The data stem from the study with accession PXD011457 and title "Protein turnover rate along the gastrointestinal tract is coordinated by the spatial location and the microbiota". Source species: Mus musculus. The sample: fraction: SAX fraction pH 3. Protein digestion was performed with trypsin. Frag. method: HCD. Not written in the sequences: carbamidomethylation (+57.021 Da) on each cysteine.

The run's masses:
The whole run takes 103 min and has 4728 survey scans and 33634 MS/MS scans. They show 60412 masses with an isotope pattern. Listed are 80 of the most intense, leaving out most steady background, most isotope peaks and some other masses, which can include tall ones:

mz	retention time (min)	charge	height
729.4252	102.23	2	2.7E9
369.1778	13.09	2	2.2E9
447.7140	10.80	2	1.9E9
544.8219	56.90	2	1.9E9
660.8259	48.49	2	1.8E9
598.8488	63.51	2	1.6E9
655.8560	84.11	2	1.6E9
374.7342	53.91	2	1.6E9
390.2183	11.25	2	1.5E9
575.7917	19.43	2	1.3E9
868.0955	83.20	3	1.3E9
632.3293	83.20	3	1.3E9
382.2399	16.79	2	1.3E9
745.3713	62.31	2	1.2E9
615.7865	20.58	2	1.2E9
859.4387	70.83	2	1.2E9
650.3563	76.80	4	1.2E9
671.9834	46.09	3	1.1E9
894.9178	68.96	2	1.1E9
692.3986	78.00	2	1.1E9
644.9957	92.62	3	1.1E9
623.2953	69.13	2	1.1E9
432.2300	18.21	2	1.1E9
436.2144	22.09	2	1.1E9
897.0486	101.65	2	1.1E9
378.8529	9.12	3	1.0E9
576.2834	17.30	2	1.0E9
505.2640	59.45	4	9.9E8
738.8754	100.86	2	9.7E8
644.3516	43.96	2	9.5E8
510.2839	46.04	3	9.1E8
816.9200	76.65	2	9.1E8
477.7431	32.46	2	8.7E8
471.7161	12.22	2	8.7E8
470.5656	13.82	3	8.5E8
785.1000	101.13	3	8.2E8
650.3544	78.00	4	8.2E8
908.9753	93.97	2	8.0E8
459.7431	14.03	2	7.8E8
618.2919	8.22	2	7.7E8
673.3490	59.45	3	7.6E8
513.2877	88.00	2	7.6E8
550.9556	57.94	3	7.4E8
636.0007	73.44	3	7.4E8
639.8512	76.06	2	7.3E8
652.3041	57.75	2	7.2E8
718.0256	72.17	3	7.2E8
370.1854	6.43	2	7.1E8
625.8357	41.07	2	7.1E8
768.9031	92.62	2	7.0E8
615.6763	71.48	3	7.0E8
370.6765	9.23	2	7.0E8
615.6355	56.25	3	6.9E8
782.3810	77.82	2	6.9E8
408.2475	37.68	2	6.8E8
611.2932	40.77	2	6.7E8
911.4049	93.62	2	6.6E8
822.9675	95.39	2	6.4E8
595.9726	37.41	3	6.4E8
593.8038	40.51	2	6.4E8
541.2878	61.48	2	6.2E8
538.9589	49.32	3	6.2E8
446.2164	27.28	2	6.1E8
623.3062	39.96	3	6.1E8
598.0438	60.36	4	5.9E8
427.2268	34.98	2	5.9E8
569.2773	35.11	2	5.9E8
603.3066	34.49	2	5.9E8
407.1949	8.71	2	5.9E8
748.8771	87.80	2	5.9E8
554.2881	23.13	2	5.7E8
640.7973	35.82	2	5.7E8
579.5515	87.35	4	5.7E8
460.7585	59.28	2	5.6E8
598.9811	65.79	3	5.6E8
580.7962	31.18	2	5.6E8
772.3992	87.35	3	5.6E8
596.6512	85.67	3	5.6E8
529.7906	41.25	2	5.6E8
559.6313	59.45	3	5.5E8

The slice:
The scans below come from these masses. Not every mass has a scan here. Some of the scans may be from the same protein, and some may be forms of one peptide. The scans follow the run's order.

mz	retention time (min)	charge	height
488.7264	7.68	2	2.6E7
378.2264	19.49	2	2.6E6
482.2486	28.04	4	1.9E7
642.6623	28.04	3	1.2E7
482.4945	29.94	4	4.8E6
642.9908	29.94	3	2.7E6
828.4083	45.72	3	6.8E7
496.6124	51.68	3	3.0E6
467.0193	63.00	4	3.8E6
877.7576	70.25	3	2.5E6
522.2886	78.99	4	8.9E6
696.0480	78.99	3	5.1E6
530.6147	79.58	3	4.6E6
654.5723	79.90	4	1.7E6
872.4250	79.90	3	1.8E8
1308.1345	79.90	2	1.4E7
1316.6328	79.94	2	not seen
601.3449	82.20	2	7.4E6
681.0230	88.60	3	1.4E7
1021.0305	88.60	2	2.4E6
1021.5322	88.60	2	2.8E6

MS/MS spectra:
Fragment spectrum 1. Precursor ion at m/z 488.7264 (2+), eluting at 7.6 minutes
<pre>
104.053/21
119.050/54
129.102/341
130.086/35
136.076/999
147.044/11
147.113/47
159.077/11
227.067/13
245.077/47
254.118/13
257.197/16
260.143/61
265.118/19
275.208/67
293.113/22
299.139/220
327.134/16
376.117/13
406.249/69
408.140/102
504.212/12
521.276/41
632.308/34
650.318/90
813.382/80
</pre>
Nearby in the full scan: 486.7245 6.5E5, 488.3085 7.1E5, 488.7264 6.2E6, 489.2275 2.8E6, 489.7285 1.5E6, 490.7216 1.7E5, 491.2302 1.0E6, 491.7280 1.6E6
ID: YYEDMKK, probability 99%
From: Lipid droplet-associated hydrolase (Ldah, Q8BVA5) (or a close relative)
Marked peaks: 104.053 is imm. M; 129.102 is y1-H2O; 130.086 is y1-NH3; 136.076 is imm. Y; 147.113 is y1; 227.067 is int. ED-H2O; 245.077 is int. ED; 257.197 is y2-H2O; 260.143 is int. MK; 265.118 is int. YE-CO; 275.208 is y2; 293.113 is int. YE; 299.139 is a2; 327.134 is b2; 376.117 is int. EDM; 406.249 is y3; 408.140 is int. YED; 504.212 is int. EDMK; 521.276 is y4; 632.308 is y5-H2O; 650.318 is y5; 813.382 is y6

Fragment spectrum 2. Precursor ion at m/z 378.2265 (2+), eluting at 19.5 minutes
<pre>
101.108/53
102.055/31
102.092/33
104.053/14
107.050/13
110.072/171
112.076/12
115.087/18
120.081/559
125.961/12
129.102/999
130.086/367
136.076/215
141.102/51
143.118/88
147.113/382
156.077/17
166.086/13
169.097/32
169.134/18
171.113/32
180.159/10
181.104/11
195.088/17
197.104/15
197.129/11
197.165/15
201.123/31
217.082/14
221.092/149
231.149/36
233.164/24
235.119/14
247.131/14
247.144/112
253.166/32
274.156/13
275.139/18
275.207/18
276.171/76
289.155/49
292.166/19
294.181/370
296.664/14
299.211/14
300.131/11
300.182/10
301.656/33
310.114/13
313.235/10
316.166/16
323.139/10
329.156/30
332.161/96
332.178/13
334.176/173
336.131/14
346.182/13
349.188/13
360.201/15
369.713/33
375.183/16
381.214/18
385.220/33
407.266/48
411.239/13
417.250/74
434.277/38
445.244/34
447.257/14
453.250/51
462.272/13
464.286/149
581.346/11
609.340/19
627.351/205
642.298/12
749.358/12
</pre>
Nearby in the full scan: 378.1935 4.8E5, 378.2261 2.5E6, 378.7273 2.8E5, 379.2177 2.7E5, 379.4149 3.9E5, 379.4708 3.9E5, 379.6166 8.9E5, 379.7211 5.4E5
ID: VPPPAFK, probability 35%
From: Uncharacterized protein (Tcf7l1, Q3TPB1), if the peptide is right
Marked peaks: 101.108 is imm. K; 120.081 is imm. F; 129.102 is y1-H2O; 130.086 is y1-NH3; 147.113 is y1; 169.134 is a2; 197.129 is b2; 276.171 is b3-H2O; 292.166 is int. PPP; 294.181 is b3; 316.166 is int. PAF; 369.713 is precursor-NH3++; 434.277 is a5; 445.244 is y4-NH3; 462.272 is b5; 581.346 is a6; 609.340 is b6

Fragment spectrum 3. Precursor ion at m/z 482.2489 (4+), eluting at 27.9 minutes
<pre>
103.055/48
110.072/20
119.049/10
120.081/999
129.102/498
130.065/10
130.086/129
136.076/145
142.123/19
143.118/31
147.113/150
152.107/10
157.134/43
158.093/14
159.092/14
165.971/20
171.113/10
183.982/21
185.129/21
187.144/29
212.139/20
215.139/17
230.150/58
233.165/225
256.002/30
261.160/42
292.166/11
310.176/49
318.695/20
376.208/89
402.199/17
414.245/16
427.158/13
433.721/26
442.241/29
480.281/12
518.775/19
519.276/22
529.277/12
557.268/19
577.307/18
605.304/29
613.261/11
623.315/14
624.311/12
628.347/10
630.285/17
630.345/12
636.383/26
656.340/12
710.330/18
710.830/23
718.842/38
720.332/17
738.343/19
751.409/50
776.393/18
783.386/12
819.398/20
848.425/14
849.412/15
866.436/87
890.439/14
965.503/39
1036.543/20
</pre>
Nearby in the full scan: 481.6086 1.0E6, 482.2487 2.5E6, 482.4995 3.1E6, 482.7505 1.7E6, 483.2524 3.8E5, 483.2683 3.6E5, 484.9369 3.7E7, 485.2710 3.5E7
ID: FLTKGDNNAVDDRGLYK, probability 99%
From: Signal peptidase complex catalytic subunit SEC11A (Sec11a, Q9R0P6)
Marked peaks: 120.081 is imm. F; 129.102 is y1-H2O; 130.086 is y1-NH3; 136.076 is imm. Y; 143.118 is int. AV-CO; 147.113 is y1; 171.113 is int. AV; 187.144 is int. LT-CO; 212.139 is int. TK-H2O; 215.139 is int. LT; 230.150 is int. TK; 233.165 is a2; 261.160 is b2; 292.166 is y2-H2O; 310.176 is y2; 318.695 is y5++; 376.208 is y6++; 402.199 is int. TKGD; 433.721 is y7++; 442.241 is int. DRGL; 480.281 is y4; 518.775 is y9++; 519.276 is y9++ 13C; 636.383 is y5; 710.330 is y13-NH3++; 710.830 is y13-NH3++ 13C; 718.842 is y13++; 751.409 is y6; 776.393 is b7; 848.425 is y7-H2O; 849.412 is y7-NH3; 866.436 is y7; 890.439 is b8; 965.503 is y8; 1036.543 is y9

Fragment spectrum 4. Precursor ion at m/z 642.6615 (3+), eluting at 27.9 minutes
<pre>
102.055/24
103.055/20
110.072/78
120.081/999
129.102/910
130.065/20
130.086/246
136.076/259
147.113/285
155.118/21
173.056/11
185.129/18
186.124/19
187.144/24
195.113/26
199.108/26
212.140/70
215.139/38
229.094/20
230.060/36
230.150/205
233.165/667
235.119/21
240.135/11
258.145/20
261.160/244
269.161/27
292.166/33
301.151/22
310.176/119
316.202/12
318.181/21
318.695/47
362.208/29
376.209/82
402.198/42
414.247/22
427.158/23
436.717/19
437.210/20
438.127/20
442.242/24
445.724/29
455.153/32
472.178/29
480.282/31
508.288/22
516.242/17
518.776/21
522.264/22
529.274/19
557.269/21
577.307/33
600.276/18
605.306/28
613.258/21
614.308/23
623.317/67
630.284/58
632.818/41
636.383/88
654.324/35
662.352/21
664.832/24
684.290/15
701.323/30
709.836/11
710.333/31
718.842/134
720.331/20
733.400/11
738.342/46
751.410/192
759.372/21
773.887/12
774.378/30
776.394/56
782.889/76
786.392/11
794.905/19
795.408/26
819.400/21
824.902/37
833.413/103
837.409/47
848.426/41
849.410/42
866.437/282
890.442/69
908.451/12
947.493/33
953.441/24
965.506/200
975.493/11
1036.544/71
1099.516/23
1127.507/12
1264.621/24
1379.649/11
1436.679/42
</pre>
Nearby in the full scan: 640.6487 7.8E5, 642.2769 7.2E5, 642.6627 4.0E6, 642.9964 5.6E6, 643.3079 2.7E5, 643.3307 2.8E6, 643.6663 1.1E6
The same neutral mass as scan 3, at another charge and at about the same time. The peaks in common include that scan's y5++, y6, y6++, y7, y8, y9, y9++ and y13++.
ID: FLTKGDNNAVDDRGLYK, probability 99%
From: Signal peptidase complex catalytic subunit SEC11A (Sec11a, Q9R0P6)
Marked peaks: 120.081 is imm. F; 129.102 is y1-H2O; 130.086 is y1-NH3; 136.076 is imm. Y; 147.113 is y1; 173.056 is int. GD; 186.124 is int. KG; 187.144 is int. LT-CO; 212.140 is int. TK-H2O; 215.139 is int. LT; 229.094 is int. NN; 230.150 is int. TK; 233.165 is a2; 261.160 is b2; 292.166 is y2-H2O; 301.151 is int. KGD; 310.176 is y2; 318.695 is y5++; 362.208 is b3; 376.209 is y6++; 402.198 is int. TKGD; 436.717 is b8-H2O++; 437.210 is b8-NH3++; 442.242 is int. DRGL; 445.724 is b8++; 480.282 is y4; 518.776 is y9++; 522.264 is b10-NH3++; 632.818 is y11++; 636.383 is y5; 662.352 is b6; 709.836 is y13-H2O++; 710.333 is y13-NH3++; 718.842 is y13++; 733.400 is y6-H2O; 751.410 is y6; 759.372 is b7-NH3; 773.887 is y14-H2O++; 774.378 is y14-NH3++; 776.394 is b7; 782.889 is y14++; 824.902 is y15-NH3++; 833.413 is y15++; 848.426 is y7-H2O; 849.410 is y7-NH3; 866.437 is y7; 890.442 is b8; 947.493 is y8-H2O; 965.506 is y8; 1036.544 is y9; 1264.621 is y11; 1379.649 is y12; 1436.679 is y13

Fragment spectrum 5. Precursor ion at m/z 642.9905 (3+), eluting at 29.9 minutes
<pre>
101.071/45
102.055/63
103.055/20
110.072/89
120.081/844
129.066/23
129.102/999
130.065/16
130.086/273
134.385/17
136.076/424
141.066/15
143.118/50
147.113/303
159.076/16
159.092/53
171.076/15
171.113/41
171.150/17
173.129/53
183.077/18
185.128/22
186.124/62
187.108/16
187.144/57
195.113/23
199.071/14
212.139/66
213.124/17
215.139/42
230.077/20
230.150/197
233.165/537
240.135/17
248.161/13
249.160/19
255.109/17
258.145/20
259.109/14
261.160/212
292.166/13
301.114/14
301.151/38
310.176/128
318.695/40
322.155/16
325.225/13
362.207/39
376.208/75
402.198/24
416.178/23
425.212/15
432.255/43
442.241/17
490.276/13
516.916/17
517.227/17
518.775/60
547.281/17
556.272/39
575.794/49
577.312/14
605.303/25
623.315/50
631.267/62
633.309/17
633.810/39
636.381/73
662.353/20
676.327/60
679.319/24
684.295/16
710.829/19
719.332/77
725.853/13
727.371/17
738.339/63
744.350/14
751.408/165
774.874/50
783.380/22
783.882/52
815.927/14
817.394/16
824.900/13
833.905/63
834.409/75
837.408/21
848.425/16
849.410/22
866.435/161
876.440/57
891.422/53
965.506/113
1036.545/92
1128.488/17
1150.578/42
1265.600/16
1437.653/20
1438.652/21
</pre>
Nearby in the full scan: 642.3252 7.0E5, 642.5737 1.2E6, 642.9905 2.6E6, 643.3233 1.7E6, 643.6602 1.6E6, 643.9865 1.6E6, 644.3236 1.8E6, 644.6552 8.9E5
Relative to scan 3, this peptide measures about 0.98 Da heavier. The peaks in common include that scan's y5, y5++, y6, y6++, y7, y8, y9 and y9++. Shifted by that mass, divided by the ion's charge: that scan's b8 to 891.422, y13++ to 719.332.
ID: FLTKGDN[+0.9840]NAVDDRGLYK, probability 95%
From: Signal peptidase complex catalytic subunit SEC11A (Sec11a, Q9R0P6)
Marked peaks: 120.081 is imm. F; 129.102 is y1-H2O; 130.086 is y1-NH3; 136.076 is imm. Y; 143.118 is int. AV-CO; 147.113 is y1; 171.113 is int. AV; 186.124 is int. KG; 187.144 is int. LT-CO; 212.139 is int. TK-H2O; 215.139 is int. LT; 230.077 is int. N[+0.9840]N; 230.150 is int. TK; 233.165 is a2; 261.160 is b2; 292.166 is y2-H2O; 301.114 is int. N[+0.9840]NA; 301.151 is int. KGD; 310.176 is y2; 318.695 is y5++; 362.207 is b3; 376.208 is y6++; 402.198 is int. TKGD; 416.178 is int. KGDN[+0.9840]; 425.212 is y7-NH3++; 442.241 is int. DRGL; 490.276 is int. RGLY; 518.775 is y9++; 556.272 is y15+++; 575.794 is y10++; 633.309 is y11++; 636.381 is y5; 662.353 is b6; 719.332 is y13++; 751.408 is y6; 774.874 is y14-NH3++; 783.380 is y14++; 824.900 is y15-H2O++; 833.905 is y15++; 834.409 is y15++ 13C; 848.425 is y7-H2O; 849.410 is y7-NH3; 866.435 is y7; 891.422 is b8; 965.506 is y8; 1036.545 is y9; 1150.578 is y10; 1265.600 is y11; 1437.653 is y13; 1438.652 is y13 13C

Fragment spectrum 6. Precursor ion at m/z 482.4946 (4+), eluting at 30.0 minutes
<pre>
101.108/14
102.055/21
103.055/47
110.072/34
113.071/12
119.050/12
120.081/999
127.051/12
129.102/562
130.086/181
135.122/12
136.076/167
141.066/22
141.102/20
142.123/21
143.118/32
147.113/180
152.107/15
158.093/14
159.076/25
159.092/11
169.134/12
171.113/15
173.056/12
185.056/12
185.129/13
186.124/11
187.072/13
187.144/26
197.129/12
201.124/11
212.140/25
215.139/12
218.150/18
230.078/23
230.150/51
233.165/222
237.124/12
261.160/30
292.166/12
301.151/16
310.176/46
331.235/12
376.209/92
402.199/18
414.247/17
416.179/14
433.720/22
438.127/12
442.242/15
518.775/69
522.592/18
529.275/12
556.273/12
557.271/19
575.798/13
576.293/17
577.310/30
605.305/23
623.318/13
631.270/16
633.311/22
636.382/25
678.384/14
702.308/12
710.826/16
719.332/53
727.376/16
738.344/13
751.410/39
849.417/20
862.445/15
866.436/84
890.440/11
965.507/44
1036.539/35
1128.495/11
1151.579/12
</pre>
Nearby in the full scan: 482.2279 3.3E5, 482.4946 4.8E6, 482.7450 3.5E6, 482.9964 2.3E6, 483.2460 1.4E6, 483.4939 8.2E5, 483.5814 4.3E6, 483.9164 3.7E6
Same neutral mass as scan 5, in a different charge state and at about the same time. A modification may sit on another residue here, which would move the fragments between the two sites. Recurring here: that scan's y6++, y7, y8, y9, y9++, y11++, y13++ and y15+++.
ID: FLTKGDNN[+0.9840]AVDDRGLYK, probability 60%; or FLTKGDN[+0.9840]NAVDDRGLYK, probability 40%
From: Signal peptidase complex catalytic subunit SEC11A (Sec11a, Q9R0P6)
Marked peaks, taking the likeliest candidate: 101.108 is imm. K; 120.081 is imm. F; 129.102 is y1-H2O; 130.086 is y1-NH3; 136.076 is imm. Y; 143.118 is int. AV-CO; 147.113 is y1; 159.076 is int. N[+0.9840]A-CO; 171.113 is int. AV; 173.056 is int. GD; 186.124 is int. KG; 187.072 is int. N[+0.9840]A; 187.144 is int. LT-CO; 197.129 is int. LT-H2O; 212.140 is int. TK-H2O; 215.139 is int. LT; 230.078 is int. DN; 230.150 is int. TK; 233.165 is a2; 261.160 is b2; 292.166 is y2-H2O; 301.151 is int. KGD; 310.176 is y2; 376.209 is y6++; 402.199 is int. TKGD; 433.720 is y7++; 442.242 is int. DRGL; 518.775 is y9++; 522.592 is y14+++; 556.273 is y15+++; 576.293 is y10++; 633.311 is y11++; 636.382 is y5; 710.826 is y13-NH3++; 719.332 is y13++; 751.410 is y6; 849.417 is y7-NH3; 866.436 is y7; 890.440 is y16++; 965.507 is y8; 1036.539 is y9; 1151.579 is y10

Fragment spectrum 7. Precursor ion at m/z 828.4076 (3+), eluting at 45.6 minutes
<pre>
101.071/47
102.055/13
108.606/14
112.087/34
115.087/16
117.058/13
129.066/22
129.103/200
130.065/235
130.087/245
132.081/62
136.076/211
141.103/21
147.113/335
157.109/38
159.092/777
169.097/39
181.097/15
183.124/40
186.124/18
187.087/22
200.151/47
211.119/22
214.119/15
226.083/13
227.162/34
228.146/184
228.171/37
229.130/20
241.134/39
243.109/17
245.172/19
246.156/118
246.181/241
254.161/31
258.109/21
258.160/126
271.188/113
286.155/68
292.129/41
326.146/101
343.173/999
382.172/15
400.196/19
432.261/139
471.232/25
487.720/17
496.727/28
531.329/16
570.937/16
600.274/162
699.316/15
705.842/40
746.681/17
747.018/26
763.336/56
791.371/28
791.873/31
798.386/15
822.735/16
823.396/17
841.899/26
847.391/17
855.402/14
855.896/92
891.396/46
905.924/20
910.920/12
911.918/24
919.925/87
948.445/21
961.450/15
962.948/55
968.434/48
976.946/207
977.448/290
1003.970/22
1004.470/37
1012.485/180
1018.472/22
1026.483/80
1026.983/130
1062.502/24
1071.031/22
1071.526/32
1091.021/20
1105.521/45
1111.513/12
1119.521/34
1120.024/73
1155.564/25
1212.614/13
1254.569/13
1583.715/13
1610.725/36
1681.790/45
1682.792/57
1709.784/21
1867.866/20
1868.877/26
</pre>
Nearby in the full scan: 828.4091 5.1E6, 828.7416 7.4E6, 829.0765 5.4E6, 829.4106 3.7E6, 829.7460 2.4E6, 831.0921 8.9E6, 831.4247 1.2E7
ID: not identified

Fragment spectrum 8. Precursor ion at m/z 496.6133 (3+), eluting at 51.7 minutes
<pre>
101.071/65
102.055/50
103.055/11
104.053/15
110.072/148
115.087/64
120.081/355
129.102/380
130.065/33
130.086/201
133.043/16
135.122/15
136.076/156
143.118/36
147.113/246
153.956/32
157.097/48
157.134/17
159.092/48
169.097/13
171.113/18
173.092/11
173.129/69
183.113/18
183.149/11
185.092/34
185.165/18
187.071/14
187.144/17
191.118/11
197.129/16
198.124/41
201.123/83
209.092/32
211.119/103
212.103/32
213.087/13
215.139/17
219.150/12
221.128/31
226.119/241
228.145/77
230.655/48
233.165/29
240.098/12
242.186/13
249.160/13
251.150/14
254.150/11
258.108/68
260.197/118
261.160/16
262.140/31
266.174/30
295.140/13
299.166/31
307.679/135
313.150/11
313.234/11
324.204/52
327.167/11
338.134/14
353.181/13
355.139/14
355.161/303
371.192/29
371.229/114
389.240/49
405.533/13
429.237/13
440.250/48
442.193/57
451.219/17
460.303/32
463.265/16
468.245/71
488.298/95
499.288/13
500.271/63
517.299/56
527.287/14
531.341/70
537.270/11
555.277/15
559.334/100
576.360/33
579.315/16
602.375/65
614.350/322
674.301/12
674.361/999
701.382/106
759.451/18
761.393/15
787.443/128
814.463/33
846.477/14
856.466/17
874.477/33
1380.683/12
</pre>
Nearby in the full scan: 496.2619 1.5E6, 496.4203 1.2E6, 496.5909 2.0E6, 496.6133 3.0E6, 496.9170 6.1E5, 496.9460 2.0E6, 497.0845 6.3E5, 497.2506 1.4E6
ID: ARIFADLSPQEIK, probability 99%
From: Diamine oxidase [copper-containing] (Aoc1, Q8JZQ5)
Marked peaks: 101.071 is imm. Q; 102.055 is imm. E; 120.081 is imm. F; 129.102 is y1-H2O; 130.086 is y1-NH3; 147.113 is y1; 157.097 is int. SP-CO; 173.129 is int. LS-CO; 183.113 is int. LS-H2O; 185.092 is int. SP; 187.071 is int. AD; 198.124 is int. PQ-CO; 201.123 is int. LS; 211.119 is b2-NH3; 226.119 is int. PQ; 228.145 is b2; 233.165 is int. IF-CO; 240.098 is int. QE-H2O; 242.186 is y2-H2O; 258.108 is int. QE; 260.197 is y2; 261.160 is int. IF; 295.140 is int. SPQ-H2O; 299.166 is y5-NH3++; 307.679 is y5++; 313.150 is int. SPQ; 313.234 is a3; 324.204 is b3-NH3; 353.181 is int. QEI-H2O; 355.161 is int. PQE; 371.192 is int. QEI; 371.229 is y3-H2O; 389.240 is y3; 442.193 is int. SPQE; 460.303 is a4; 468.245 is int. PQEI; 488.298 is b4; 499.288 is y4-H2O; 500.271 is y4-NH3; 517.299 is y4; 531.341 is a5; 559.334 is b5; 614.350 is y5; 674.361 is b6; 701.382 is y6; 759.451 is a7; 787.443 is b7; 814.463 is y7; 846.477 is a8; 856.466 is b8-H2O; 874.477 is b8

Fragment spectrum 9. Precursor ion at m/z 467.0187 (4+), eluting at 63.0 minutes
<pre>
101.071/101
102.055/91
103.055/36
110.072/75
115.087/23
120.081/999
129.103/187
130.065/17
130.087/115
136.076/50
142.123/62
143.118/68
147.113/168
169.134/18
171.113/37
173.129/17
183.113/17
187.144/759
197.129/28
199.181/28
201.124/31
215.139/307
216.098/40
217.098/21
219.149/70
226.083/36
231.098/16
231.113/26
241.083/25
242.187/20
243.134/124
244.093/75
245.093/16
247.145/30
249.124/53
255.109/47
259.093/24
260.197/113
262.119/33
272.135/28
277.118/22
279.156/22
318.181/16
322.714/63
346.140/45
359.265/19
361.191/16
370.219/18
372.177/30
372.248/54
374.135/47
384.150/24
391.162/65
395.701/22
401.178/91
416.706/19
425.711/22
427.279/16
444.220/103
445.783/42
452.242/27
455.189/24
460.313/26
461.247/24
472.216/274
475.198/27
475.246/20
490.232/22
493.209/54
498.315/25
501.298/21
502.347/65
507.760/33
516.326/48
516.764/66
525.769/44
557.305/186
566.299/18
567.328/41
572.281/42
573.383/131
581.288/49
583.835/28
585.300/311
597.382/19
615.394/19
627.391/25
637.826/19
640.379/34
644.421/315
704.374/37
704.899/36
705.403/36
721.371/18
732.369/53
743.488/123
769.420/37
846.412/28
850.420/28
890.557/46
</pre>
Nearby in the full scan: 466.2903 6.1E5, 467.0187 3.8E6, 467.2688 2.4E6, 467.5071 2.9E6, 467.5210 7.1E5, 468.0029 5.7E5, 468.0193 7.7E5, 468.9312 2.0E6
ID: TILEELGARGHEVTVLK, probability 99%
From: UDP-glucuronosyltransferase 2A3 (Ugt2a3, Q8BWQ1)
Marked peaks: 102.055 is imm. E; 110.072 is imm. H; 129.103 is y1-H2O; 130.087 is y1-NH3; 147.113 is y1; 187.144 is a2; 197.129 is b2-H2O; 215.139 is b2; 242.187 is y2-H2O; 260.197 is y2; 359.265 is y3; 372.177 is int. LEE; 460.313 is y4; 583.835 is y11++; 640.379 is y12++; 704.899 is y13++; 705.403 is y13++ 13C; 769.420 is y14++

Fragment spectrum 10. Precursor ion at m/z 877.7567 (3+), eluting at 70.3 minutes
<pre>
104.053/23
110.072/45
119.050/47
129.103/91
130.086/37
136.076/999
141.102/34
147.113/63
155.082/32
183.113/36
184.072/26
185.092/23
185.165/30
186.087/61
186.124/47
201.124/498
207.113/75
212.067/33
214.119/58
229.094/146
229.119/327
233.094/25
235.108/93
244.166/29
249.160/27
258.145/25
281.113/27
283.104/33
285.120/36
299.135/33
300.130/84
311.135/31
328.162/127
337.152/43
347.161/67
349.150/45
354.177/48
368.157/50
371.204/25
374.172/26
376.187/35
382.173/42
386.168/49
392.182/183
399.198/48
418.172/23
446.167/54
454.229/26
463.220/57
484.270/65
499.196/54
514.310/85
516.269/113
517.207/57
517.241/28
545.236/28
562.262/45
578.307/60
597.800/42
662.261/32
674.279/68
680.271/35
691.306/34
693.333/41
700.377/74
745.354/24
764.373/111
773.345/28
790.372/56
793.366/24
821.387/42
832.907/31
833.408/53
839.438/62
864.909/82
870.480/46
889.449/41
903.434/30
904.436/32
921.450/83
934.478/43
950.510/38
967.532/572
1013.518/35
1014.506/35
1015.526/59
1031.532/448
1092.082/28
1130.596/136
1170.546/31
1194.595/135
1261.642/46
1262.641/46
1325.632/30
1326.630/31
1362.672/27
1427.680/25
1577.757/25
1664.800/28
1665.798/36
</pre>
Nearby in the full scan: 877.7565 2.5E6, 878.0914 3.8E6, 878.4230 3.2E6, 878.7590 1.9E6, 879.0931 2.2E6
ID: DLYANNVLSGGTTMYPGIADRM[+15.9949]QK, probability 99%
From: Actin, alpha cardiac muscle 1 (Actc1, P68033) (or a close relative)
Marked peaks: 104.053 is imm. M; 129.103 is y1-H2O; 130.086 is y1-NH3; 136.076 is imm. Y; 147.113 is y1; 155.082 is int. PG; 186.087 is int. AN; 186.124 is int. NV-CO; 201.124 is a2; 207.113 is int. YA-CO; 214.119 is int. NV; 229.094 is int. NN; 229.119 is b2; 233.094 is int. TM; 235.108 is int. YA; 258.145 is y2-NH3; 300.130 is int. ANN; 328.162 is int. NNV; 349.150 is int. YAN; 374.172 is b3-H2O; 392.182 is b3; 399.198 is int. ANNV; 454.229 is int. PGIAD; 463.220 is b4; 484.270 is y9-CH4SO++; 514.310 is y4-CH4SO; 516.269 is y9++; 578.307 is y4; 597.800 is y10++; 674.279 is b6-NH3; 691.306 is b6; 693.333 is y5; 700.377 is y6-CH4SO; 764.373 is y6; 773.345 is b7-NH3; 790.372 is b7; 821.387 is y15++; 832.907 is y16-CH4SO++; 833.408 is y16-CH4SO++ 13C; 864.909 is y16++; 870.480 is y8-CH4SO; 889.449 is y17-CH4SO++; 921.450 is y17++; 934.478 is y8; 967.532 is y9-CH4SO; 1013.518 is y9-H2O; 1014.506 is y9-NH3; 1031.532 is y9; 1130.596 is y10-CH4SO; 1170.546 is b22-NH3++; 1194.595 is y10; 1261.642 is y11-CH4SO; 1262.641 is y11-CH4SO 13C; 1325.632 is y11; 1326.630 is y11 13C; 1664.800 is y16-CH4SO; 1665.798 is y16-CH4SO 13C

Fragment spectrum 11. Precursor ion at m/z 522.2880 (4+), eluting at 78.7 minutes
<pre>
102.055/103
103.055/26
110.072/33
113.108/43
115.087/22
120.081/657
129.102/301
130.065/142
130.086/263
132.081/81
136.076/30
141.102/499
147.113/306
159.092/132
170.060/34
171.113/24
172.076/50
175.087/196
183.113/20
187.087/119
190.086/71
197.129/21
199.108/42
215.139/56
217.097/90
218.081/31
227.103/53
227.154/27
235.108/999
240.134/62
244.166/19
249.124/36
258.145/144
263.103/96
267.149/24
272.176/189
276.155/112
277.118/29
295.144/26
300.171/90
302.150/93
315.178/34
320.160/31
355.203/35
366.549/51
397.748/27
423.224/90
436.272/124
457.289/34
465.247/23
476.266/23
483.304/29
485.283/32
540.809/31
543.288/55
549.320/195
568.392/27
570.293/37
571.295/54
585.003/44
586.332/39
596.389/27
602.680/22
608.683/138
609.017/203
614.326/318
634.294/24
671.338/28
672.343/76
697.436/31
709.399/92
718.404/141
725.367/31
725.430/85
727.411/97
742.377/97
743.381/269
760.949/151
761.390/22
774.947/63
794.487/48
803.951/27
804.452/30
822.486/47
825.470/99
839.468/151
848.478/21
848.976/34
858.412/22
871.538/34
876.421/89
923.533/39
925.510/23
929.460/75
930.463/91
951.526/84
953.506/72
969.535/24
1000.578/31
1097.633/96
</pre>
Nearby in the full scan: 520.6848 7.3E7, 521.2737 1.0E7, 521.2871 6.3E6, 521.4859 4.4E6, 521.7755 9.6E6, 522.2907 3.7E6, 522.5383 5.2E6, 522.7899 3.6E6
ID: DFASRGIEIPEVRLNLEK, probability 99%
From: Dihydrolipoyl dehydrogenase, mitochondrial (Dld, O08749)
Marked peaks: 102.055 is imm. E; 120.081 is imm. F; 129.102 is y1-H2O; 130.086 is y1-NH3; 147.113 is y1; 235.108 is a2; 258.145 is y2-H2O; 263.103 is b2; 276.155 is y2; 300.171 is y5-NH3++; 315.178 is int. ASR; 366.549 is y9+++; 436.272 is y7++; 483.304 is int. VRLN; 540.809 is y9-NH3++; 549.320 is y9++; 585.003 is y15+++; 608.683 is y16+++; 609.017 is y16+++ 13C; 634.294 is b6; 709.399 is int. PEVRLN; 718.404 is y12-NH3++; 858.412 is b8-H2O; 871.538 is y7; 876.421 is b8; 1000.578 is y8; 1097.633 is y9

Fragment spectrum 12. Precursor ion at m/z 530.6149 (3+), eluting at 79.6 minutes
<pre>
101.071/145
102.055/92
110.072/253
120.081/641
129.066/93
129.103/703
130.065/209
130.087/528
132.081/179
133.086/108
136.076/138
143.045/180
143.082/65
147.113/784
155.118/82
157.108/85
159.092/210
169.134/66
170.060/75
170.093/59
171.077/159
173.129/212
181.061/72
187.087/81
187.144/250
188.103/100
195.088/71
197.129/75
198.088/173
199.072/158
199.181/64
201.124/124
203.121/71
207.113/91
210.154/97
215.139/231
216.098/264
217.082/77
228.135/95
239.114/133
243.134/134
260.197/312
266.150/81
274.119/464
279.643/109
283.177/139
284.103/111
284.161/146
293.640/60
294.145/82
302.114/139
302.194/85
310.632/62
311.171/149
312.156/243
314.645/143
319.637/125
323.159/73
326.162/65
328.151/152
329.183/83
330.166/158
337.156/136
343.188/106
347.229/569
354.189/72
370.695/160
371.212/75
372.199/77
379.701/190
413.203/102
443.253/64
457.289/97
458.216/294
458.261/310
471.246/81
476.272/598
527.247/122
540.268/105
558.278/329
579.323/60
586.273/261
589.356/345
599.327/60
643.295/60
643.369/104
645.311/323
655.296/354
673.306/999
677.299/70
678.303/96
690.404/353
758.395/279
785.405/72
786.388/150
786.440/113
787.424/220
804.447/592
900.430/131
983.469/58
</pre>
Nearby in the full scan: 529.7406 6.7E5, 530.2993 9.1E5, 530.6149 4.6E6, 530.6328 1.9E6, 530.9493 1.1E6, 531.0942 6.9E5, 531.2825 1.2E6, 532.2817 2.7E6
ID: DWRQSINTIESLK, probability 99%
From: Exocyst complex component 3 (Exoc3, Q6KAR6)
Marked peaks: 101.071 is imm. Q; 102.055 is imm. E; 129.103 is y1-H2O; 130.087 is y1-NH3; 147.113 is y1; 159.092 is imm. W; 173.129 is int. SI-CO; 187.144 is int. TI-CO; 188.103 is int. QS-CO; 197.129 is int. TI-H2O; 198.088 is int. QS-H2O; 199.072 is int. ES-H2O; 201.124 is int. SI; 215.139 is int. TI; 216.098 is int. QS; 217.082 is int. ES; 228.135 is int. IN; 243.134 is int. IE; 260.197 is y2; 274.119 is a2; 284.103 is b2-H2O; 293.640 is b4++; 302.114 is b2; 311.171 is int. QSI-H2O; 312.156 is int. IES-H2O; 328.151 is b5-H2O++; 329.183 is int. QSI; 330.166 is int. IES; 337.156 is b5++; 343.188 is int. WR; 347.229 is y3; 354.189 is int. RQS-H2O; 372.199 is int. RQS; 443.253 is int. IESL; 458.216 is b3; 458.261 is y4-H2O; 471.246 is int. WRQ; 476.272 is y4; 558.278 is a4; 586.273 is b4; 589.356 is y5; 645.311 is a5; 655.296 is b5-H2O; 673.306 is b5; 690.404 is y6; 758.395 is a6; 786.388 is b6; 786.440 is y7-H2O; 787.424 is y7-NH3; 804.447 is y7; 900.430 is b7; 983.469 is b8-H2O

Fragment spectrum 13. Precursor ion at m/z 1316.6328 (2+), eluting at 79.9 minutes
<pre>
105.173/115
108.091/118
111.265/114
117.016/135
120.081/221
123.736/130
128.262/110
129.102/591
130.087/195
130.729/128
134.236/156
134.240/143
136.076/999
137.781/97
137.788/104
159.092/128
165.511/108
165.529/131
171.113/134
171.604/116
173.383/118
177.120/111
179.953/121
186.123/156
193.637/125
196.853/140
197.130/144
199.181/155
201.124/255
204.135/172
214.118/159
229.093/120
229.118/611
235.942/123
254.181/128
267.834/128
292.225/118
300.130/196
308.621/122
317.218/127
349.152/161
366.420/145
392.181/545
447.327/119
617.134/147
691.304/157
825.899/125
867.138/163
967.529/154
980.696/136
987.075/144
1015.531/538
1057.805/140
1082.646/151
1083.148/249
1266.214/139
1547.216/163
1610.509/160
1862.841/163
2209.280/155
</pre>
ID: DLYANNVLSGGTTM[+15.9949]YPGIADRMQK picked at isotope +1, probability 60%
From: Actin, alpha cardiac muscle 1 (Actc1, P68033) (or a close relative), if the peptide is right
Marked peaks: 129.102 is y1-H2O; 130.087 is y1-NH3; 136.076 is imm. Y; 201.124 is a2; 229.118 is b2; 300.130 is int. ANN; 349.152 is int. YAN; 392.181 is b3; 691.304 is b6; 1015.531 is y9

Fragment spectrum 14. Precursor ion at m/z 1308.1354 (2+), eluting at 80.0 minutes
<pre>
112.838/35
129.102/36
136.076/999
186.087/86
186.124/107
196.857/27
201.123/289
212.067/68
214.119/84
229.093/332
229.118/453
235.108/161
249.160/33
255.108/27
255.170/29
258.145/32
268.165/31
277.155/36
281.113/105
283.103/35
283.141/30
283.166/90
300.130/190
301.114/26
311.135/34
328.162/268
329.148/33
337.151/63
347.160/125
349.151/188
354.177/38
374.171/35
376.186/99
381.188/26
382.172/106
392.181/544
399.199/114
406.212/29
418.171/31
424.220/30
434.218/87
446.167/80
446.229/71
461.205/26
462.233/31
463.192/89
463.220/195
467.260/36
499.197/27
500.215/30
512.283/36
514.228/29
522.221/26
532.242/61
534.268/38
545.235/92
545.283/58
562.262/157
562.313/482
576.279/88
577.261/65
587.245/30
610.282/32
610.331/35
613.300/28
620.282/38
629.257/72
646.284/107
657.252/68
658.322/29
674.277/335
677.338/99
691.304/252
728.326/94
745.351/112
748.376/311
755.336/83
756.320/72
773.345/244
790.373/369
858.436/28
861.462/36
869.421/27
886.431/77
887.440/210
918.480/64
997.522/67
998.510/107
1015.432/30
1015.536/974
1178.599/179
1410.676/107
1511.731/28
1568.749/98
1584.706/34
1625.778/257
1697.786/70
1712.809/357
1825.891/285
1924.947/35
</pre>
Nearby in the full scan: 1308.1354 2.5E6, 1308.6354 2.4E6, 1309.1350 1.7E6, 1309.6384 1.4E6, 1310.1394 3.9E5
Compared with scan 10, this peptide measures about 15.99 Da lighter. The peaks in common include that scan's b2, b3, b4, b6 and b7. Moved by the same mass: scan 10's y4 to 562.313, y5 to 677.338, y6 to 748.376, y8 to 918.480, y9 to 1015.536.
ID: DLYANNVLSGGTTMYPGIADRMQK, probability 99%
From: Actin, alpha cardiac muscle 1 (Actc1, P68033) (or a close relative)
Marked peaks: 129.102 is y1-H2O; 136.076 is imm. Y; 186.087 is int. AN; 186.124 is int. NV-CO; 201.123 is a2; 214.119 is int. NV; 229.093 is int. NN; 229.118 is b2; 235.108 is int. YA; 249.160 is int. LY-CO; 258.145 is y2-NH3; 268.165 is int. PGI; 277.155 is int. LY; 300.130 is int. ANN; 328.162 is int. NNV; 349.151 is int. YAN; 374.171 is b3-H2O; 392.181 is b3; 399.199 is int. ANNV; 406.212 is y3; 462.233 is int. LYAN; 463.192 is int. YANN; 463.220 is b4; 545.283 is y4-NH3; 562.313 is y4; 577.261 is b5; 610.331 is int. PGIADR; 674.277 is b6-NH3; 677.338 is y5; 691.304 is b6; 748.376 is y6; 773.345 is b7-NH3; 790.373 is b7; 861.462 is y7; 886.431 is b8-NH3; 918.480 is y8; 997.522 is y9-H2O; 998.510 is y9-NH3; 1015.536 is y9; 1178.599 is y10; 1410.676 is y12; 1511.731 is y13; 1568.749 is y14; 1625.778 is y15; 1697.786 is b16; 1712.809 is y16; 1825.891 is y17; 1924.947 is y18

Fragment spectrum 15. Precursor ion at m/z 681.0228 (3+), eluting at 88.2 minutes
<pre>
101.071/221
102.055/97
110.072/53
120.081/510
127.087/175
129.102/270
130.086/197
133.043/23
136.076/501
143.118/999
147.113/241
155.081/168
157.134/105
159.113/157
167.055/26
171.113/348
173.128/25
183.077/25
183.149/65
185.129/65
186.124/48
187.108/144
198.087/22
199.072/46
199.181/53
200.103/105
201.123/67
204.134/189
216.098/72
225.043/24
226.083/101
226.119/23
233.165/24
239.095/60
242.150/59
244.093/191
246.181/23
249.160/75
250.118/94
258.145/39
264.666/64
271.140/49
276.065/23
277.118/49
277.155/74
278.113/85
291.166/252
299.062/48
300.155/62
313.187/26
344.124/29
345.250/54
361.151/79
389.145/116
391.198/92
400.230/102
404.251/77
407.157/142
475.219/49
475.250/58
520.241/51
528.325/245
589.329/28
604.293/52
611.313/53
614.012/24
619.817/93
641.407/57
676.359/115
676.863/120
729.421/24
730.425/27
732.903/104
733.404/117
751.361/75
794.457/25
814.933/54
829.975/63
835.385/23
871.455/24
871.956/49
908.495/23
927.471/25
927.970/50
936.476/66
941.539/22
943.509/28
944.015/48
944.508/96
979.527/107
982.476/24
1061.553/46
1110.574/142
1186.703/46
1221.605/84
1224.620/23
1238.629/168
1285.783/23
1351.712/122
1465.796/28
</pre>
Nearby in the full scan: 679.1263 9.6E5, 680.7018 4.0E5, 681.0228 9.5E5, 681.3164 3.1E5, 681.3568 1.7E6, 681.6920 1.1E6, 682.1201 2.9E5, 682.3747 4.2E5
ID: AVENYLIQMARYGQLSGK, probability 99%
From: Programmed cell death protein 5 (Pdcd5, P56812)
Marked peaks: 101.071 is imm. Q; 102.055 is imm. E; 129.102 is y1-H2O; 130.086 is y1-NH3; 136.076 is imm. Y; 143.118 is a2; 147.113 is y1; 171.113 is b2; 173.128 is int. LS-CO; 186.124 is y2-H2O; 187.108 is y2-NH3; 201.123 is int. LS; 204.134 is y2; 216.098 is int. EN-CO; 226.083 is int. EN-H2O; 242.150 is int. IQ; 244.093 is int. EN; 249.160 is int. YL-CO; 250.118 is int. NY-CO; 258.145 is y5-NH3++; 277.155 is int. YL; 278.113 is int. NY; 291.166 is y3; 300.155 is b3; 389.145 is int. ENY-H2O; 391.198 is int. NYL; 404.251 is y4; 407.157 is int. ENY; 520.241 is int. ENYL; 589.329 is y6; 619.817 is y11++; 676.359 is y12++; 676.863 is y12++ 13C; 732.903 is y13++; 733.404 is y13++ 13C; 871.455 is y15++; 871.956 is y15++ 13C; 908.495 is y8; 927.471 is y16-NH3++; 927.970 is y16-NH3++ 13C; 979.527 is y9; 1110.574 is y10; 1221.605 is y11-NH3; 1238.629 is y11; 1351.712 is y12

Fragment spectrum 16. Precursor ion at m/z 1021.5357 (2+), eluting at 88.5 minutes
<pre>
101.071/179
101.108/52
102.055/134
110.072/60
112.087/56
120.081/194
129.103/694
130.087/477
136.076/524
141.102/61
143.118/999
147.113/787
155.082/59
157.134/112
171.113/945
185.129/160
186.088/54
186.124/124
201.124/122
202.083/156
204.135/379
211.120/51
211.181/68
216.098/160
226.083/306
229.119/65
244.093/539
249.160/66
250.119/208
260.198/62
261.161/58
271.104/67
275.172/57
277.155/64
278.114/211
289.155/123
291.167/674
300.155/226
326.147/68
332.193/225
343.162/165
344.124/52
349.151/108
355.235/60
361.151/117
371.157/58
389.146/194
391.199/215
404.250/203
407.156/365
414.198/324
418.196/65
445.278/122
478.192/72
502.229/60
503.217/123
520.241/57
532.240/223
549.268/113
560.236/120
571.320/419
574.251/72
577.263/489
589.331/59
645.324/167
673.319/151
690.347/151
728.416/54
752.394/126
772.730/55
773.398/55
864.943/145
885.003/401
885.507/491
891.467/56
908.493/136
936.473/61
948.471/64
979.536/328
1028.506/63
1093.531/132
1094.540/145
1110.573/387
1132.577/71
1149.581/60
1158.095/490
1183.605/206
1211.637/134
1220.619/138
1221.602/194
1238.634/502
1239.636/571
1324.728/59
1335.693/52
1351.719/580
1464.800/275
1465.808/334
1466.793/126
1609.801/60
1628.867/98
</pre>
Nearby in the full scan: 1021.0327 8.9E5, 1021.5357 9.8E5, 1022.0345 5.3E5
ID: AVENYLIQMARYGQLSGK picked at isotope +1, probability 99%
From: Programmed cell death protein 5 (Pdcd5, P56812)
Marked peaks: 101.071 is imm. Q; 101.108 is imm. K; 102.055 is imm. E; 112.087 is imm. R-NH3; 129.103 is y1-H2O; 130.087 is y1-NH3; 136.076 is imm. Y; 143.118 is a2; 147.113 is y1; 171.113 is b2; 186.088 is int. GQ; 186.124 is y2-H2O; 201.124 is int. LS; 204.135 is y2; 216.098 is int. EN-CO; 226.083 is int. EN-H2O; 229.119 is int. VE; 244.093 is int. EN; 249.160 is int. YL-CO; 250.119 is int. NY-CO; 277.155 is int. YL; 278.114 is int. NY; 291.167 is y3; 300.155 is b3; 343.162 is int. VEN; 349.151 is int. YGQ; 355.235 is int. LIQ; 389.146 is int. ENY-H2O; 391.199 is int. NYL; 404.250 is y4; 407.156 is int. ENY; 414.198 is b4; 520.241 is int. ENYL; 549.268 is a5; 560.236 is b5-NH3; 571.320 is y6-H2O; 577.263 is b5; 589.331 is y6; 673.319 is b6-NH3; 690.347 is b6; 752.394 is y7; 891.467 is y8-NH3; 908.493 is y8; 979.536 is y9; 1110.573 is y10; 1220.619 is y11-H2O; 1221.602 is y11-NH3; 1238.634 is y11; 1239.636 is y11 13C; 1351.719 is y12; 1464.800 is y13; 1465.808 is y13 13C

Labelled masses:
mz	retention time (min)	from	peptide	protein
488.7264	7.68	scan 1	YYEDMKK	Ldah (or a close relative)
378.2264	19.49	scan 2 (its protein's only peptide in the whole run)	VPPPAFK (only a guess)	Tcf7l1, if the peptide is right (rests on one peptide)
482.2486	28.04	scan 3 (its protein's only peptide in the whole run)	FLTKGDNNAVDDRGLYK	Sec11a (rests on one peptide)
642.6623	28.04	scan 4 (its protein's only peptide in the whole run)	FLTKGDNNAVDDRGLYK	Sec11a (rests on one peptide)
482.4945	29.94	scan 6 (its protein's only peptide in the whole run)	FLTKGDNN[+0.9840]AVDDRGLYK (site uncertain)	Sec11a (rests on one peptide)
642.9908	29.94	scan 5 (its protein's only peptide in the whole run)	FLTKGDN[+0.9840]NAVDDRGLYK	Sec11a (rests on one peptide)
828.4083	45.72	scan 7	no label	-
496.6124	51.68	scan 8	ARIFADLSPQEIK	Aoc1
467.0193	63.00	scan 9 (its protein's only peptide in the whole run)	TILEELGARGHEVTVLK	Ugt2a3 (rests on one peptide)
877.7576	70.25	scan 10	DLYANNVLSGGTTMYPGIADRM[+15.9949]QK	Actc1 (or a close relative)
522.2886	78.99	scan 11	DFASRGIEIPEVRLNLEK	Dld
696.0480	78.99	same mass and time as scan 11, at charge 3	DFASRGIEIPEVRLNLEK	Dld
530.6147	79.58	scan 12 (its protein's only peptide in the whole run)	DWRQSINTIESLK	Exoc3 (rests on one peptide)
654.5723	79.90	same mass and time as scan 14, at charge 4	DLYANNVLSGGTTMYPGIADRMQK	Actc1 (or a close relative)
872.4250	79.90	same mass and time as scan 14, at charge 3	DLYANNVLSGGTTMYPGIADRMQK	Actc1 (or a close relative)
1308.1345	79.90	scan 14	DLYANNVLSGGTTMYPGIADRMQK	Actc1 (or a close relative)
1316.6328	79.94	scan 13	DLYANNVLSGGTTM[+15.9949]YPGIADRMQK picked at isotope +1 (uncertain)	Actc1 (or a close relative), if the peptide is right
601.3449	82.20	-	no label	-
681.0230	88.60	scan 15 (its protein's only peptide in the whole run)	AVENYLIQMARYGQLSGK	Pdcd5 (rests on one peptide)
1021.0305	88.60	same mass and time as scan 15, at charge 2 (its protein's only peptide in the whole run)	AVENYLIQMARYGQLSGK	Pdcd5 (rests on one peptide)
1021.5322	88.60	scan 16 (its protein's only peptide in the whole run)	AVENYLIQMARYGQLSGK picked at isotope +1	Pdcd5 (rests on one peptide)